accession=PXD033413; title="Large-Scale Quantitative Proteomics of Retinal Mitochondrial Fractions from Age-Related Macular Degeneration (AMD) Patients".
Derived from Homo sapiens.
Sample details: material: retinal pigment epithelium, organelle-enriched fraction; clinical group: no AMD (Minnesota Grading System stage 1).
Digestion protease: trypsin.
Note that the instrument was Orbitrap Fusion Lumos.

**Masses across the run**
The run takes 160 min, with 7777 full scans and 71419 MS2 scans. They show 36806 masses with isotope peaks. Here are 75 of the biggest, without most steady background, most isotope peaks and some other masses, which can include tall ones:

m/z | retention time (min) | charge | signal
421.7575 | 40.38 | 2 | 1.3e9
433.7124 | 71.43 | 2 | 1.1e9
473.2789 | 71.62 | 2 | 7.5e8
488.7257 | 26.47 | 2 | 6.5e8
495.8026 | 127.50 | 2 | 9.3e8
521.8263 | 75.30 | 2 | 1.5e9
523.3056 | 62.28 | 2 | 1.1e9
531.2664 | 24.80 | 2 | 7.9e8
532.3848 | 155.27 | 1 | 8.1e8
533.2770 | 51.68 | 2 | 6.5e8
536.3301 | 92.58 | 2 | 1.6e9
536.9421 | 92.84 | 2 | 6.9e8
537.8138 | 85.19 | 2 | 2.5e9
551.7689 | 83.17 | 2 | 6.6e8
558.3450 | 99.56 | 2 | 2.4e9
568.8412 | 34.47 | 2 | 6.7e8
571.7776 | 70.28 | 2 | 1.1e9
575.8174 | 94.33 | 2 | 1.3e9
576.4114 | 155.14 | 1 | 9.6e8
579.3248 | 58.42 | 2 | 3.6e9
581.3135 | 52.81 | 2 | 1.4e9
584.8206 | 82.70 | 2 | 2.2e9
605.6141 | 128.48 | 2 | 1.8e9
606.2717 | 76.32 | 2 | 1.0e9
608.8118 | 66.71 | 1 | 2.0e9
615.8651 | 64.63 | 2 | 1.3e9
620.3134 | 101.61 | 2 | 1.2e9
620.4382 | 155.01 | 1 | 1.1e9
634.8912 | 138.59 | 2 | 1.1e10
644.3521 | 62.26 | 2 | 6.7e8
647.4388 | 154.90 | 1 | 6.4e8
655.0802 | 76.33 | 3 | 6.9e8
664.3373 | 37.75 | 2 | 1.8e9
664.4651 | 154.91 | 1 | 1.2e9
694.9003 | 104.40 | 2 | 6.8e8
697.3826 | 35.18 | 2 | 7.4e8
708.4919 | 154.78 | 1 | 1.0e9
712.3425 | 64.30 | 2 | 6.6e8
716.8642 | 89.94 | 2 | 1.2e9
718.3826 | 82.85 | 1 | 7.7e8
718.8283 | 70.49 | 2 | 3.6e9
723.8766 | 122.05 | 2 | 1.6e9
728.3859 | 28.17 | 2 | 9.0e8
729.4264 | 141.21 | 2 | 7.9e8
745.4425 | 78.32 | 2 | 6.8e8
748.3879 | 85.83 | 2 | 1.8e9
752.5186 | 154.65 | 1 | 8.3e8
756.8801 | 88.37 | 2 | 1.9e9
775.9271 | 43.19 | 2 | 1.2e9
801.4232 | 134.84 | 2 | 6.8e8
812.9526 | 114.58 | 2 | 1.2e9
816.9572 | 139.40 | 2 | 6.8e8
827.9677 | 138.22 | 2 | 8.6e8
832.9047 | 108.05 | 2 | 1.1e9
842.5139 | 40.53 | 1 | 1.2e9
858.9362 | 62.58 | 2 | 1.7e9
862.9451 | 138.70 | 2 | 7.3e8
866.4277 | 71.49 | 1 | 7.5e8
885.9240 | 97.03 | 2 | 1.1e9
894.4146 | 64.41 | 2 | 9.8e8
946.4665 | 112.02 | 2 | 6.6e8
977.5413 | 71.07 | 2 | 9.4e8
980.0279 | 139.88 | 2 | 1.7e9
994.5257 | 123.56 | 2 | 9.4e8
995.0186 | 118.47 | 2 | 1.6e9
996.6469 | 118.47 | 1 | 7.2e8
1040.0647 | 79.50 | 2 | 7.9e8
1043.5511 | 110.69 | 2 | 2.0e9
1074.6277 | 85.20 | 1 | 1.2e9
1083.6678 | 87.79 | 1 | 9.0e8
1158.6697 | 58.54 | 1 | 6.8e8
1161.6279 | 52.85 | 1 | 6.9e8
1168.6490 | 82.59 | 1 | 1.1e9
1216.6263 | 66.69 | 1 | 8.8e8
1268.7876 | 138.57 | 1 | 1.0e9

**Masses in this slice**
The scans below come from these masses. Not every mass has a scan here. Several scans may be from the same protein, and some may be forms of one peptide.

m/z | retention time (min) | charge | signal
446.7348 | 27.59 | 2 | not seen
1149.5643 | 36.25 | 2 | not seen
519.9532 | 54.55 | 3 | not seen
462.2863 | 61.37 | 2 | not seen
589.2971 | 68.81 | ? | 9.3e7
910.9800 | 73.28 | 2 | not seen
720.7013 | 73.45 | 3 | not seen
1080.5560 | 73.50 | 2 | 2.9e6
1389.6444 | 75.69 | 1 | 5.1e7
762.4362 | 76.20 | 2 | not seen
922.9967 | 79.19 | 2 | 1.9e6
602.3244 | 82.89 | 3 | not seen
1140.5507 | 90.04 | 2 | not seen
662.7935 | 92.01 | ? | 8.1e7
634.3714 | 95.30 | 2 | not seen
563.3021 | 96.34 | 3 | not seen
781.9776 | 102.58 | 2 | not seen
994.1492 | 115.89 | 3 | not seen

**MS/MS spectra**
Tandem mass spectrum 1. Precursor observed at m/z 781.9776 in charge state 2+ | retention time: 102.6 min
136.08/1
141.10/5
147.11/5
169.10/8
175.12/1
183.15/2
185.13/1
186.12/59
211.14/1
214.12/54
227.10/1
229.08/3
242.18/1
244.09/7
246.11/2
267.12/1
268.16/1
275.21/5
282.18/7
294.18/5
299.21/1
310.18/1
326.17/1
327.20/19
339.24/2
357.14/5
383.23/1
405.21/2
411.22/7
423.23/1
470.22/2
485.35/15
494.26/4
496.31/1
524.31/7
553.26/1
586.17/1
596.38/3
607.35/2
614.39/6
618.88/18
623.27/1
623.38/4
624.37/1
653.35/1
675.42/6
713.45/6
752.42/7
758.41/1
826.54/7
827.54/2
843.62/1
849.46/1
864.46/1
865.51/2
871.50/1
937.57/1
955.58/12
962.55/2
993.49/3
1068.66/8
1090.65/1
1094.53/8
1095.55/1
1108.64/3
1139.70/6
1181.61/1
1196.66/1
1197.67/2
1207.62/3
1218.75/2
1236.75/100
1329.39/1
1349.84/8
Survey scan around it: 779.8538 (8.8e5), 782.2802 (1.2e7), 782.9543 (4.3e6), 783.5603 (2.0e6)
Candidates:
1. NVIPALELVEPIKK [firm, 99%]
Source protein: Prosaposin (PSAP, P07602)
Peak identities:
141.10	internal-PA-28
147.11	y1
169.10	internal-PA
183.15	internal-IP-28
185.13	internal-AL
186.12	a2
211.14	internal-IP
214.12	b2
227.10	internal-EP
275.21	y2
282.18	internal-IPA
299.21	a3
310.18	b3-17
326.17	internal-VEP
327.20	b3
339.24	internal-PIK
411.22	internal-PALE
485.35	y4
524.31	internal-PALEL
596.38	y5-18
614.39	y5
618.88	y11(2+)
623.38	internal-PALELV
675.42	y12(2+)
713.45	y6
826.54	y7
937.57	y8-18
955.58	y8
1068.66	y9
1139.70	y10
1218.75	y11-18
1236.75	y11
1349.84	y12

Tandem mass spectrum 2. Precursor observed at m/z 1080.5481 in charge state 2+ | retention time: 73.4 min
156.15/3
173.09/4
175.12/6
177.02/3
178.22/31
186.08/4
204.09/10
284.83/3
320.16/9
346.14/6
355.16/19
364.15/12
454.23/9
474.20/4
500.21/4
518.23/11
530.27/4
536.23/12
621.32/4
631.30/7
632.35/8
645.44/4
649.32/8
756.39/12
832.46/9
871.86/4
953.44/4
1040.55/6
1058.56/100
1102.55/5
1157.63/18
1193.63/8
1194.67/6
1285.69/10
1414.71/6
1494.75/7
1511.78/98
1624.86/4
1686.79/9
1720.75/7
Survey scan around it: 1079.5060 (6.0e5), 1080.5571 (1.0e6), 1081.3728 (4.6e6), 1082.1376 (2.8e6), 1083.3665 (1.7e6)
Candidates:
1. TAFTDLPEQVPESISNQKR [firm, 99%]
Source protein: Beta-1-syntrophin (SNTB1, Q13884)
Peak identities:
173.09	b2
175.12	y1
320.16	b3
346.14	internal-FTD-18
355.16	internal-PEQ
364.15	internal-FTD
454.23	internal-PEQV
518.23	b5-18
536.23	b5
621.32	a6
631.30	b6-18
632.35	y5
649.32	b6
756.39	y13(2+)
832.46	y7
1040.55	y9-18
1058.56	y9
1102.55	b10
1157.63	y10
1285.69	y11
1414.71	y12
1494.75	y13-17
1511.78	y13
1624.86	y14

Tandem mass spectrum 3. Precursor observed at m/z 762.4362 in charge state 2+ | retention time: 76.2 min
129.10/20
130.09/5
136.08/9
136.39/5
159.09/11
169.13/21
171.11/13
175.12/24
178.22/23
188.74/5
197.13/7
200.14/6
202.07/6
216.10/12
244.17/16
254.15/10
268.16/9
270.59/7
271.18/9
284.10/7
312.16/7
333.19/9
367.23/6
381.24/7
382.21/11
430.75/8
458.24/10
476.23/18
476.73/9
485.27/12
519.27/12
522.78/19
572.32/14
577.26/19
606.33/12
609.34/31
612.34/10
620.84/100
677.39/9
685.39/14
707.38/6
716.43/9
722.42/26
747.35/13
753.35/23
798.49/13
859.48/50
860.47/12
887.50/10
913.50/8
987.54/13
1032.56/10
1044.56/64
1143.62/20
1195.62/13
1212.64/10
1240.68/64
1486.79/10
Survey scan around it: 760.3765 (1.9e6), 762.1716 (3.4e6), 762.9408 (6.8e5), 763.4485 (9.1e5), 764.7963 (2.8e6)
Candidates:
1. LGLPVGQHIYLSAR [firm, 99%]
Source protein: NADH-cytochrome b5 reductase 3 (CYB5R3, P00387)
Peak identities:
136.08	Imm-Y
169.13	internal-PV-28
171.11	b2
175.12	y1
197.13	internal-PV
254.15	internal-PVG
268.16	internal-GLP
333.19	y3
367.23	internal-GLPV
382.21	internal-PVGQ
485.27	y8-18(2+)
519.27	internal-PVGQH
522.78	y9(2+)
572.32	y10(2+)
609.34	y5
620.84	y11(2+)
677.39	y12(2+)
722.42	y6
859.48	y7
987.54	y8
1044.56	y9
1143.62	y10
1240.68	y11

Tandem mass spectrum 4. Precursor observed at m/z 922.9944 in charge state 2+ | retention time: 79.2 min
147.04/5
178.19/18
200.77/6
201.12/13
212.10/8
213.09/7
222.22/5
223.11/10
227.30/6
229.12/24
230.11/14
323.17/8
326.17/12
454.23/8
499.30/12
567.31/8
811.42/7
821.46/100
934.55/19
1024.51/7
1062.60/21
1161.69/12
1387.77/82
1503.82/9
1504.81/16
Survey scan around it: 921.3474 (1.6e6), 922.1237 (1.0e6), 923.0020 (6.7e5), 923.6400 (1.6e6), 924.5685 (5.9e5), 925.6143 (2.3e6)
Candidates:
1. VETQPEVQLPGPAPNLR [good, 90%]
Source protein: Neogenin (NEO1, Q92859)
Peak identities:
201.12	a2
212.10	internal-PN
229.12	b2
230.11	internal-TQ
323.17	internal-PGPA
326.17	internal-PEV
499.30	y4
567.31	internal-PEVQL
821.46	y8
934.55	y9
1062.60	y10
1387.77	y13

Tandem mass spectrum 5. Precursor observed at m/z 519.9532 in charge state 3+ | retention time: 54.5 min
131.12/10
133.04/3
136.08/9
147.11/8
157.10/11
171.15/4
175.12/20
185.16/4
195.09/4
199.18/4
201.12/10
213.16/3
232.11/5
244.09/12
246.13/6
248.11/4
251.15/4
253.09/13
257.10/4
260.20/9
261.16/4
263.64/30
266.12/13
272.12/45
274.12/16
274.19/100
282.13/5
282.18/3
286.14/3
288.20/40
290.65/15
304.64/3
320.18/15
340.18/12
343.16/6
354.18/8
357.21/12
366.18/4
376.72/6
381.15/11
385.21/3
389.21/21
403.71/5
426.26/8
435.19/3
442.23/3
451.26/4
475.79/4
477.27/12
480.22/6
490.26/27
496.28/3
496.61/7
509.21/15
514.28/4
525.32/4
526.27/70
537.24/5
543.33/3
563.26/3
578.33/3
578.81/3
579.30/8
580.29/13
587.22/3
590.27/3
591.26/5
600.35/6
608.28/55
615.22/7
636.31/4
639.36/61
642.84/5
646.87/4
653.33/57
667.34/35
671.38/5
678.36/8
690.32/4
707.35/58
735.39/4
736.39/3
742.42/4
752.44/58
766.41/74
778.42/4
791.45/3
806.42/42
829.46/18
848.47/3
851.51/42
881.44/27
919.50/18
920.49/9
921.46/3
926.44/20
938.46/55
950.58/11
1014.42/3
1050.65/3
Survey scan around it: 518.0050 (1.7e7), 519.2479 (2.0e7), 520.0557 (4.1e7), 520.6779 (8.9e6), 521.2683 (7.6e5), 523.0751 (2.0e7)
Candidates:
1. AGHDQVVVLLHDVR [firm, 99%]
Source protein: Cytochrome b-245 chaperone 1 (CYBC1, Q9BQA9)
Peak identities:
175.12	y1
185.16	internal-VL-28
195.09	internal-GH
213.16	internal-VL
244.09	internal-DQ
248.11	b3-18
251.15	internal-LH
253.09	internal-HD
263.64	y4(2+)
266.12	b3
274.19	y2
304.64	b6(2+)
320.18	y5(2+)
343.16	internal-DQV
354.18	b7(2+)
366.18	internal-LHD
376.72	y6(2+)
381.15	b4
389.21	y3
403.71	b8(2+)
426.26	y7(2+)
442.23	internal-DQVV
475.79	y8(2+)
477.27	y12(3+)
480.22	internal-HDQV
496.28	y13(3+)
509.21	b5
514.28	p-17(3+)
525.32	y9(2+)
526.27	y4
590.27	b6-18
591.26	b6-17
608.28	b6
639.36	y5
642.84	b12(2+)
646.87	y11(2+)
690.32	b7-17
707.35	b7
735.39	y13-17(2+)
752.44	y6
778.42	a8
806.42	b8
851.51	y7
919.50	b9
950.58	y8
Further peaks fit a co-eluting peptide: C[+57.0215]TTDHISAAGPWLK [z=3] - y1 147.11, y2 260.20, y4 543.33, y5 600.35, b5 615.22, y6 671.38, y7 742.42, y8 829.46

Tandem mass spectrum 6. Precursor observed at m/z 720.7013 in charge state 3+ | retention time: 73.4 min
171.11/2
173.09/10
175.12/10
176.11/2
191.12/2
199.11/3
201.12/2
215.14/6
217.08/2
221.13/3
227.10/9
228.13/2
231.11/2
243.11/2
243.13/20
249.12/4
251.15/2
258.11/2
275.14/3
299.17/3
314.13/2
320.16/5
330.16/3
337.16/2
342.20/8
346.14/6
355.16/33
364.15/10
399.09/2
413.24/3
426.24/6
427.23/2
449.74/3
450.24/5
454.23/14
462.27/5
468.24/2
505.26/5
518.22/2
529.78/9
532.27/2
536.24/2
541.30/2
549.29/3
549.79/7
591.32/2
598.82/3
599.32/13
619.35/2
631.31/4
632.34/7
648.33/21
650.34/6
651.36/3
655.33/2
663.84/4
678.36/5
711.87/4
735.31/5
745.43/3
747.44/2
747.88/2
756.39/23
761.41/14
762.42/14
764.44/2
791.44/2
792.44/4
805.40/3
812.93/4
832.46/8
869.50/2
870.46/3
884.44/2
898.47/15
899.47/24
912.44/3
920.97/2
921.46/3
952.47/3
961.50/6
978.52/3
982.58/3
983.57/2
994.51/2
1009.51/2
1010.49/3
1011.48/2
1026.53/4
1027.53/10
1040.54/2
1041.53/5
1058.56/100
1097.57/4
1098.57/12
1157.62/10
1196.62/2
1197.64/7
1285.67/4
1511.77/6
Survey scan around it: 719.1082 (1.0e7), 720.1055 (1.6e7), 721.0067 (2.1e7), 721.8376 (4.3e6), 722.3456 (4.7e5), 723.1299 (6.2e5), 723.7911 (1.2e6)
The same neutral mass as scan 2, in a different charge state and at about the same time. Recurring here: that scan's y1, y5, y7, y9, y10, y11, y13 and y13(2+).
Candidates:
1. TAFTDLPEQVPESISNQKR [firm, 99%]
Source protein: Beta-1-syntrophin (SNTB1, Q13884)
Peak identities:
173.09	b2
175.12	y1
314.13	internal-PES
320.16	b3
330.16	internal-TDL
346.14	internal-FTD-18
355.16	internal-PEQ
364.15	internal-FTD
454.23	internal-PEQV
468.24	internal-LPEQ
518.22	b5-18
529.78	y9(2+)
536.24	b5
631.31	b6-18
632.34	y5
745.43	y6
747.88	y13-17(2+)
756.39	y13(2+)
812.93	y14(2+)
832.46	y7
870.46	y15(2+)
920.97	y16(2+)
921.46	y16(2+) isotope
961.50	y8
994.51	y17(2+)
1040.54	y9-18
1041.53	y9-17
1058.56	y9
1157.62	y10
1285.67	y11
1511.77	y13

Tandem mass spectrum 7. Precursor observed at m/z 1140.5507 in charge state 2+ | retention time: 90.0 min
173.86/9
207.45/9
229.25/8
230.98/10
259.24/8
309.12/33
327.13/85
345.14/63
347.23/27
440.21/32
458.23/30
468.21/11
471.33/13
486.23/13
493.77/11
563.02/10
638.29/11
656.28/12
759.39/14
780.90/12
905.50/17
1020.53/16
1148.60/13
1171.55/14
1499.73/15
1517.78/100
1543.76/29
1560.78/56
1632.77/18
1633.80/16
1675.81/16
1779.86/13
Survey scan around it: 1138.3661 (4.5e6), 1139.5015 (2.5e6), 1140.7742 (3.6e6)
Candidates:
1. ESQLFDPSDLQDTSNR[+0.9840]VTVK [fair, 75%]
2. ESQLFDPSDLQDTSN[+0.9840]RVTVK [speculative, 15%]
3. other [speculative, 10%]
Source protein: LIM and calponin homology domains-containing protein 1 (LIMCH1, Q9UPQ0)
Peak identities, taking the likeliest candidate:
327.13	b3-18
345.14	b3
347.23	y3
440.21	b4-18
458.23	b4
780.90	y14(2+)
905.50	y8
1020.53	y9
1148.60	y10
1543.76	y14-17
1560.78	y14
1675.81	y15

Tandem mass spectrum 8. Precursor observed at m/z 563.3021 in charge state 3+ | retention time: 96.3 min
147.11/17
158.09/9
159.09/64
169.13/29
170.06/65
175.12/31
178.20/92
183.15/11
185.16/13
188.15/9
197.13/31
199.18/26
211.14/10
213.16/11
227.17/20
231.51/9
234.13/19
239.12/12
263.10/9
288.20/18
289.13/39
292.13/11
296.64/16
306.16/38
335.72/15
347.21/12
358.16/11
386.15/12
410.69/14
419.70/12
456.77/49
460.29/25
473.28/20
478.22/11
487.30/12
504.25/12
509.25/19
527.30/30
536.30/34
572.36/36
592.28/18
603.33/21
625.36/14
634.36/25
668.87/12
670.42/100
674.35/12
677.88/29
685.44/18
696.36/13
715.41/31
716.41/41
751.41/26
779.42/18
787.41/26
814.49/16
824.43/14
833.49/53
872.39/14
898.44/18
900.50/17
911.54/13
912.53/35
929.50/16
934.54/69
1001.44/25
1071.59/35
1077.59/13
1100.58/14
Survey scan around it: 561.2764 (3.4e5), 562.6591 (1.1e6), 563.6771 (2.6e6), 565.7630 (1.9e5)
Candidates:
1. WFSPVHTYPLLATR [firm, 99%]
Source protein: Beta-1-syntrophin (SNTB1, Q13884)
Peak identities:
158.09	y1-17
159.09	Imm-W
175.12	y1
306.16	a2
335.72	y6(2+)
347.21	y3
460.29	y4
527.30	y9-18(2+)
536.30	y9(2+)
625.36	y11-18(2+)
634.36	y11(2+)
668.87	y12-18(2+)
670.42	y6
677.88	y12(2+)
751.41	y13(2+)
833.49	y7
934.54	y8
1071.59	y9

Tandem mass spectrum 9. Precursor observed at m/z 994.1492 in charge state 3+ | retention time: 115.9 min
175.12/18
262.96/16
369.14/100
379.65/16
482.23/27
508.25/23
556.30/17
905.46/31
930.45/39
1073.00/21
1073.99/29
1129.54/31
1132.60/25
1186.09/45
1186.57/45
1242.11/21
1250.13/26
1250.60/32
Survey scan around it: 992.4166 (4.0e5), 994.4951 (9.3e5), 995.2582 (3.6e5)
Candidates:
1. [-17.0265]-QEQLQLINNQLREEDDKWQDDLAR [good, 90%]
Source protein: LIM and calponin homology domains-containing protein 1 (LIMCH1, Q9UPQ0)
Peak identities:
175.12	y1
369.14	b3
482.23	b4
1073.00	y17(2+)
1129.54	y18(2+)
1186.09	y19(2+)
1250.13	y20(2+)

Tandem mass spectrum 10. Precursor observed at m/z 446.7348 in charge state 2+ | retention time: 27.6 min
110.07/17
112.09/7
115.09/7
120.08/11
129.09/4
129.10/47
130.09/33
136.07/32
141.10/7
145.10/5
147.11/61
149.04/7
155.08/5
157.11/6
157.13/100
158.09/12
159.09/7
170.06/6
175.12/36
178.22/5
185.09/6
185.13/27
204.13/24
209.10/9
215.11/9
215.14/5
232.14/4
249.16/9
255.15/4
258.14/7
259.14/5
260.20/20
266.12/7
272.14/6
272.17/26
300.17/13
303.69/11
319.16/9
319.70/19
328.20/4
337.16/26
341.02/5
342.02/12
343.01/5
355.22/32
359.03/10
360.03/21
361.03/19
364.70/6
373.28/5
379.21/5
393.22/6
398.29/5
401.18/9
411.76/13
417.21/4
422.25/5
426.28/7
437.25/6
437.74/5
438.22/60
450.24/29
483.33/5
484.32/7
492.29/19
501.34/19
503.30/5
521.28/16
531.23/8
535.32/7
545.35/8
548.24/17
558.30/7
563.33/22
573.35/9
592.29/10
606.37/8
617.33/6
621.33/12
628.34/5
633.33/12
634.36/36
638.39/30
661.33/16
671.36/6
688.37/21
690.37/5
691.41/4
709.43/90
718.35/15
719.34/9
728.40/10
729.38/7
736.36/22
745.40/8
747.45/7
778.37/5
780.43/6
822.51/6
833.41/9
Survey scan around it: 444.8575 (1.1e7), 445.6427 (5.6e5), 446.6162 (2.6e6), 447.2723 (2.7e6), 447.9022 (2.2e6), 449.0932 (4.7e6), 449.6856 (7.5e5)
Candidates:
1. RDEFLGR [firm, 99%]
Source protein: Mitochondrial disaggregase (CLPB, Q9H078)
Peak identities:
112.09	Imm-R-17
120.08	Imm-F
157.11	y1-18
158.09	y1-17
175.12	y1
215.11	y2-17
232.14	y2
272.14	b2
328.20	y3-17
401.18	b3
438.22	p-17(2+)
492.29	y4
548.24	b4
621.33	y5
633.33	a5
661.33	b5
718.35	b6
719.34	y6-17
736.36	y6
Further peaks fit a co-eluting peptide: AIAHQLIK [z=2] - y1 147.11, b2 185.13, y2 260.20, y3 373.28, b4 393.22, y4 501.34, b5 521.28, b6 634.36, y5 638.39, y6 709.43, b7 747.45, y7 822.51

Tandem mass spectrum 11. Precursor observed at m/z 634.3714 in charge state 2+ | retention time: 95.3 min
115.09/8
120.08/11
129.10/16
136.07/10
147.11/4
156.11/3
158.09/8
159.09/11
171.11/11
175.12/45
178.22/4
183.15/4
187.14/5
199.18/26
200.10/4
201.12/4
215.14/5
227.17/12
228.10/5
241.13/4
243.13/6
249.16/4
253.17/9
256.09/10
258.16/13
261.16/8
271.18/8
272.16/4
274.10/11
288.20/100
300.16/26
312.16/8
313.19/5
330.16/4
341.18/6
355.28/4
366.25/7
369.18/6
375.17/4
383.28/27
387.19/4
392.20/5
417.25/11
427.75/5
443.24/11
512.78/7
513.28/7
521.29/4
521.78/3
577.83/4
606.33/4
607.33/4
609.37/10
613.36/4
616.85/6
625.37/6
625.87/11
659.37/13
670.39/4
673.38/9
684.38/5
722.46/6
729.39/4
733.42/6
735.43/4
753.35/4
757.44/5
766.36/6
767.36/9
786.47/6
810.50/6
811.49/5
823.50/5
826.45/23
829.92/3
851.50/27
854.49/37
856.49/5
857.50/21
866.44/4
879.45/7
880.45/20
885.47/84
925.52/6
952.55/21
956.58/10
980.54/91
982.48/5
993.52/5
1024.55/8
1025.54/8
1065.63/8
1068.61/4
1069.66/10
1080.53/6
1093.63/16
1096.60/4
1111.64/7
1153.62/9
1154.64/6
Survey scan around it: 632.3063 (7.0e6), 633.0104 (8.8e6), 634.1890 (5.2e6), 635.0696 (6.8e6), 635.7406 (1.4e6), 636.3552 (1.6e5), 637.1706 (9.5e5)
Candidates:
1. LLRPELEELR [firm, 99%]
Source protein: NADH-cytochrome b5 reductase 3 (CYB5R3, P00387)
Peak identities:
158.09	y1-17
175.12	y1
199.18	a2
215.14	internal-EL-28
227.17	b2
243.13	internal-EL
271.18	y2-17
288.20	y2
355.28	a3
366.25	b3-17
383.28	b3
417.25	y3
443.24	y7(2+)
512.78	y8-17(2+)
513.28	y8-17(2+) isotope
521.29	y8(2+)
577.83	y9(2+)
609.37	b5
625.37	p-18(2+)
625.87	p-17(2+)
659.37	y5
722.46	b6
823.50	a7
851.50	b7
885.47	y7
952.55	a8
980.54	b8
1024.55	y8-17
1065.63	a9
1093.63	b9
1154.64	y9

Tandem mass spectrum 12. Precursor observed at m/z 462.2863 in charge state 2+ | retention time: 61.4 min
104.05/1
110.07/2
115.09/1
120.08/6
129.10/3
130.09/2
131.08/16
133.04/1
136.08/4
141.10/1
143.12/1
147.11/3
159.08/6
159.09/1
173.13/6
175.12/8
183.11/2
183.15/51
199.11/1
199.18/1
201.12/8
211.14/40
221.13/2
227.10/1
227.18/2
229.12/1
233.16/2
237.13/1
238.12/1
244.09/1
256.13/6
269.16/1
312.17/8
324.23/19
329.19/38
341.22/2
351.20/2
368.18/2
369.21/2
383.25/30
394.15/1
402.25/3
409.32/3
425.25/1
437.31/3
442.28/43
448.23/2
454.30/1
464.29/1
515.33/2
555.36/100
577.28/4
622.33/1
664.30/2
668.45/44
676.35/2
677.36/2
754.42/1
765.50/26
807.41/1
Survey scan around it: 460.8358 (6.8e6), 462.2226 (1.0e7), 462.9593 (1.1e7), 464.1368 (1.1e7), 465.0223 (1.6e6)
Candidates:
1. SAPLLLPGR [firm, 99%]
Source protein: NAD(P) transhydrogenase, mitochondrial (NNT, Q13423)
Peak identities:
131.08	a2
159.08	b2
175.12	y1
183.15	internal-PL-28
199.18	internal-LL-28
211.14	internal-PL
227.18	internal-LL
238.12	b3-18
256.13	b3
312.17	y3-17
324.23	internal-PLL
329.19	y3
341.22	a4
351.20	b4-18
369.21	b4
383.25	y7(2+)
425.25	y4-17
437.31	internal-PLLL
442.28	y4
464.29	b5-18
555.36	y5
668.45	y6
765.50	y7

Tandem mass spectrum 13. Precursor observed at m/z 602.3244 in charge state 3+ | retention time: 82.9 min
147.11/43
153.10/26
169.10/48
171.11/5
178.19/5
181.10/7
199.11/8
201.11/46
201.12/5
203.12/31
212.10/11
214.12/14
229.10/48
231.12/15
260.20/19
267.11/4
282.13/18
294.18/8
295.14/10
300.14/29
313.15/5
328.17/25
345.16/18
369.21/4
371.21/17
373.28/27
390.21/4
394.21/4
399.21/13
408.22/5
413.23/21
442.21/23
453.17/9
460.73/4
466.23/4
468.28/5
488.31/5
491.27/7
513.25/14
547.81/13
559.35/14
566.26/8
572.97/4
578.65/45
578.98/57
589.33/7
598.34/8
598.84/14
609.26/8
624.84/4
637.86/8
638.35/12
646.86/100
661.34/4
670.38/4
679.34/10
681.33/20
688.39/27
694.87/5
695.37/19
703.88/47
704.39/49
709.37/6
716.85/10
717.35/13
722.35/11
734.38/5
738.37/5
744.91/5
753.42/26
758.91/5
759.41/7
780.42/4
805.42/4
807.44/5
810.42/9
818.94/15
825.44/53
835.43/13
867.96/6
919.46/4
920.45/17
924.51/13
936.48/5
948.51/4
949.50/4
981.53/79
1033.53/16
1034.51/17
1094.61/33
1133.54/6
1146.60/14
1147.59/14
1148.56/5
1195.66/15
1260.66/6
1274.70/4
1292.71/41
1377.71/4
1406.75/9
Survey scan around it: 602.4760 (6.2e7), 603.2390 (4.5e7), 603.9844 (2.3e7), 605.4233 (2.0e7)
Candidates:
1. APMVNPTLGVHEADLLK [firm, 99%]
Source protein: NAD(P) transhydrogenase, mitochondrial (NNT, Q13423)
Peak identities:
147.11	y1
169.10	b2
171.11	internal-LG
181.10	internal-PT-18
199.11	internal-PT
201.11	internal-PM-28
203.12	internal-MV-28
212.10	internal-NP
214.12	internal-VN
229.10	internal-PM
231.12	internal-MV
260.20	y2
267.11	internal-HE
282.13	b3-18
295.14	internal-NPT-18
300.14	b3
313.15	internal-NPT
328.17	internal-PMV
345.16	internal-MVN
369.21	internal-PTLG
371.21	a4
373.28	y3
399.21	b4
413.23	y7(2+)
442.21	internal-PMVN
453.17	internal-HEAD
488.31	y4
491.27	y9(2+)
513.25	b5
547.81	y10(2+)
559.35	y5
578.65	y16(3+)
578.98	y16(3+) isotope
589.33	y11-18(2+)
598.34	y11(2+)
637.86	y12-18(2+)
638.35	y12-17(2+)
646.86	y12(2+)
670.38	y6-18
688.39	y6
694.87	y13-18(2+)
695.37	y13-17(2+)
703.88	y13(2+)
704.39	y13(2+) isotope
716.85	b14(2+)
717.35	b14(2+) isotope
744.91	y14-17(2+)
753.42	y14(2+)
807.44	y7-18
810.42	y15-17(2+)
818.94	y15(2+)
825.44	y7
924.51	y8
981.53	y9
1094.61	y10
1195.66	y11
1274.70	y12-18
1292.71	y12
1406.75	y13

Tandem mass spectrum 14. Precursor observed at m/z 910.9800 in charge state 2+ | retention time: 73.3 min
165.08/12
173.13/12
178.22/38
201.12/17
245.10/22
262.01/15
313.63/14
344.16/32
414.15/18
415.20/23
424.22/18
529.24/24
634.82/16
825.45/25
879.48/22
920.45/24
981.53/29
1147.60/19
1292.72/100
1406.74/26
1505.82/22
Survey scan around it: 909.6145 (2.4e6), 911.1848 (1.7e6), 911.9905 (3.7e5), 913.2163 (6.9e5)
Against scan 13, the neutral mass is about 15.99 Da heavier. The peaks in common include scan 13's y7, y9, y12 and y13. Moved by the same mass: scan 13's b4 to 415.20, b5 to 529.24.
Candidates:
1. APM[+15.9949]VNPTLGVHEADLLK [good, 90%]
Source protein: NAD(P) transhydrogenase, mitochondrial (NNT, Q13423)
Peak identities:
245.10	internal-PM[+15.9949]
344.16	internal-PM[+15.9949]V
415.20	b4
529.24	b5
825.45	y7
981.53	y9
1292.72	y12
1406.74	y13
1505.82	y14

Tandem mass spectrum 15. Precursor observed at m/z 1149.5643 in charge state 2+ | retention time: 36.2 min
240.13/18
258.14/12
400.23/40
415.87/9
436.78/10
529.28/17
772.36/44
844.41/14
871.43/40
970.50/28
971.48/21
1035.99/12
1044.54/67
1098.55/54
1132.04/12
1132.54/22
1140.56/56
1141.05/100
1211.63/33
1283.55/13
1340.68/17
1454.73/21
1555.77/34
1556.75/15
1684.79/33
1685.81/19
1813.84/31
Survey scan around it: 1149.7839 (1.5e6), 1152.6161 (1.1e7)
Candidates:
1. QVEKEETNEIQVVNEEPQR [firm, 99%]
Source protein: Golgi membrane protein 1 (GOLM1, Q8NBJ4)
Peak identities:
240.13	internal-EK-18
258.14	internal-EK
400.23	y3
529.28	y4
772.36	y6
844.41	b7
871.43	y7
970.50	y8
971.48	y16(2+)
1035.99	y17(2+)
1098.55	y9
1140.56	p-18(2+)
1141.05	p-17(2+)
1211.63	y10
1340.68	y11
1454.73	y12
1555.77	y13
1684.79	y14
1813.84	y15

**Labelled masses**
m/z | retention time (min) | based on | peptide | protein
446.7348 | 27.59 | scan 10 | RDEFLGR | CLPB
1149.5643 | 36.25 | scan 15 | QVEKEETNEIQVVNEEPQR | GOLM1
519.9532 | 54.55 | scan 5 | AGHDQVVVLLHDVR | CYBC1
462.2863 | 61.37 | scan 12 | SAPLLLPGR | NNT
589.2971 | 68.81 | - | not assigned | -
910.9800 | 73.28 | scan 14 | APM[+15.9949]VNPTLGVHEADLLK | NNT
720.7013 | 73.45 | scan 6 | TAFTDLPEQVPESISNQKR | SNTB1
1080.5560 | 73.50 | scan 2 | TAFTDLPEQVPESISNQKR | SNTB1
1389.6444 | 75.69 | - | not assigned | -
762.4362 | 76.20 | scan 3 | LGLPVGQHIYLSAR | CYB5R3
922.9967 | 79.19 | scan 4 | VETQPEVQLPGPAPNLR | NEO1
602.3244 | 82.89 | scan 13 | APMVNPTLGVHEADLLK | NNT
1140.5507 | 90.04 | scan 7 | ESQLFDPSDLQDTSNR[+0.9840]VTVK (site uncertain) | LIMCH1
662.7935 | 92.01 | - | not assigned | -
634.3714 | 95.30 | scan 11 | LLRPELEELR | CYB5R3
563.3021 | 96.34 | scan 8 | WFSPVHTYPLLATR | SNTB1
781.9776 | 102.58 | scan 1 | NVIPALELVEPIKK | PSAP
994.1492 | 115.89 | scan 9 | [-17.0265]-QEQLQLINNQLREEDDKWQDDLAR | LIMCH1

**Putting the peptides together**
- Scans 2, 6 and 8: 2 peptides of Beta-1-syntrophin (SNTB1, Q13884). These scans cover residues 93-111 and 366-379 of its 538 residues.
- Scans 3 and 11: 2 peptides of NADH-cytochrome b5 reductase 3 (CYB5R3, P00387). These scans cover residues 71-84 and 217-226 of its 301 residues.
- Scans 7 and 9: 2 peptides of LIM and calponin homology domains-containing protein 1 (LIMCH1, Q9UPQ0). These scans cover residues 96-115 and 347-370 of its 1083 residues.
- Scans 12, 13 and 14: 2 peptides of NAD(P) transhydrogenase, mitochondrial (NNT, Q13423). These scans cover residues 130-146 and 769-777 of its 1086 residues.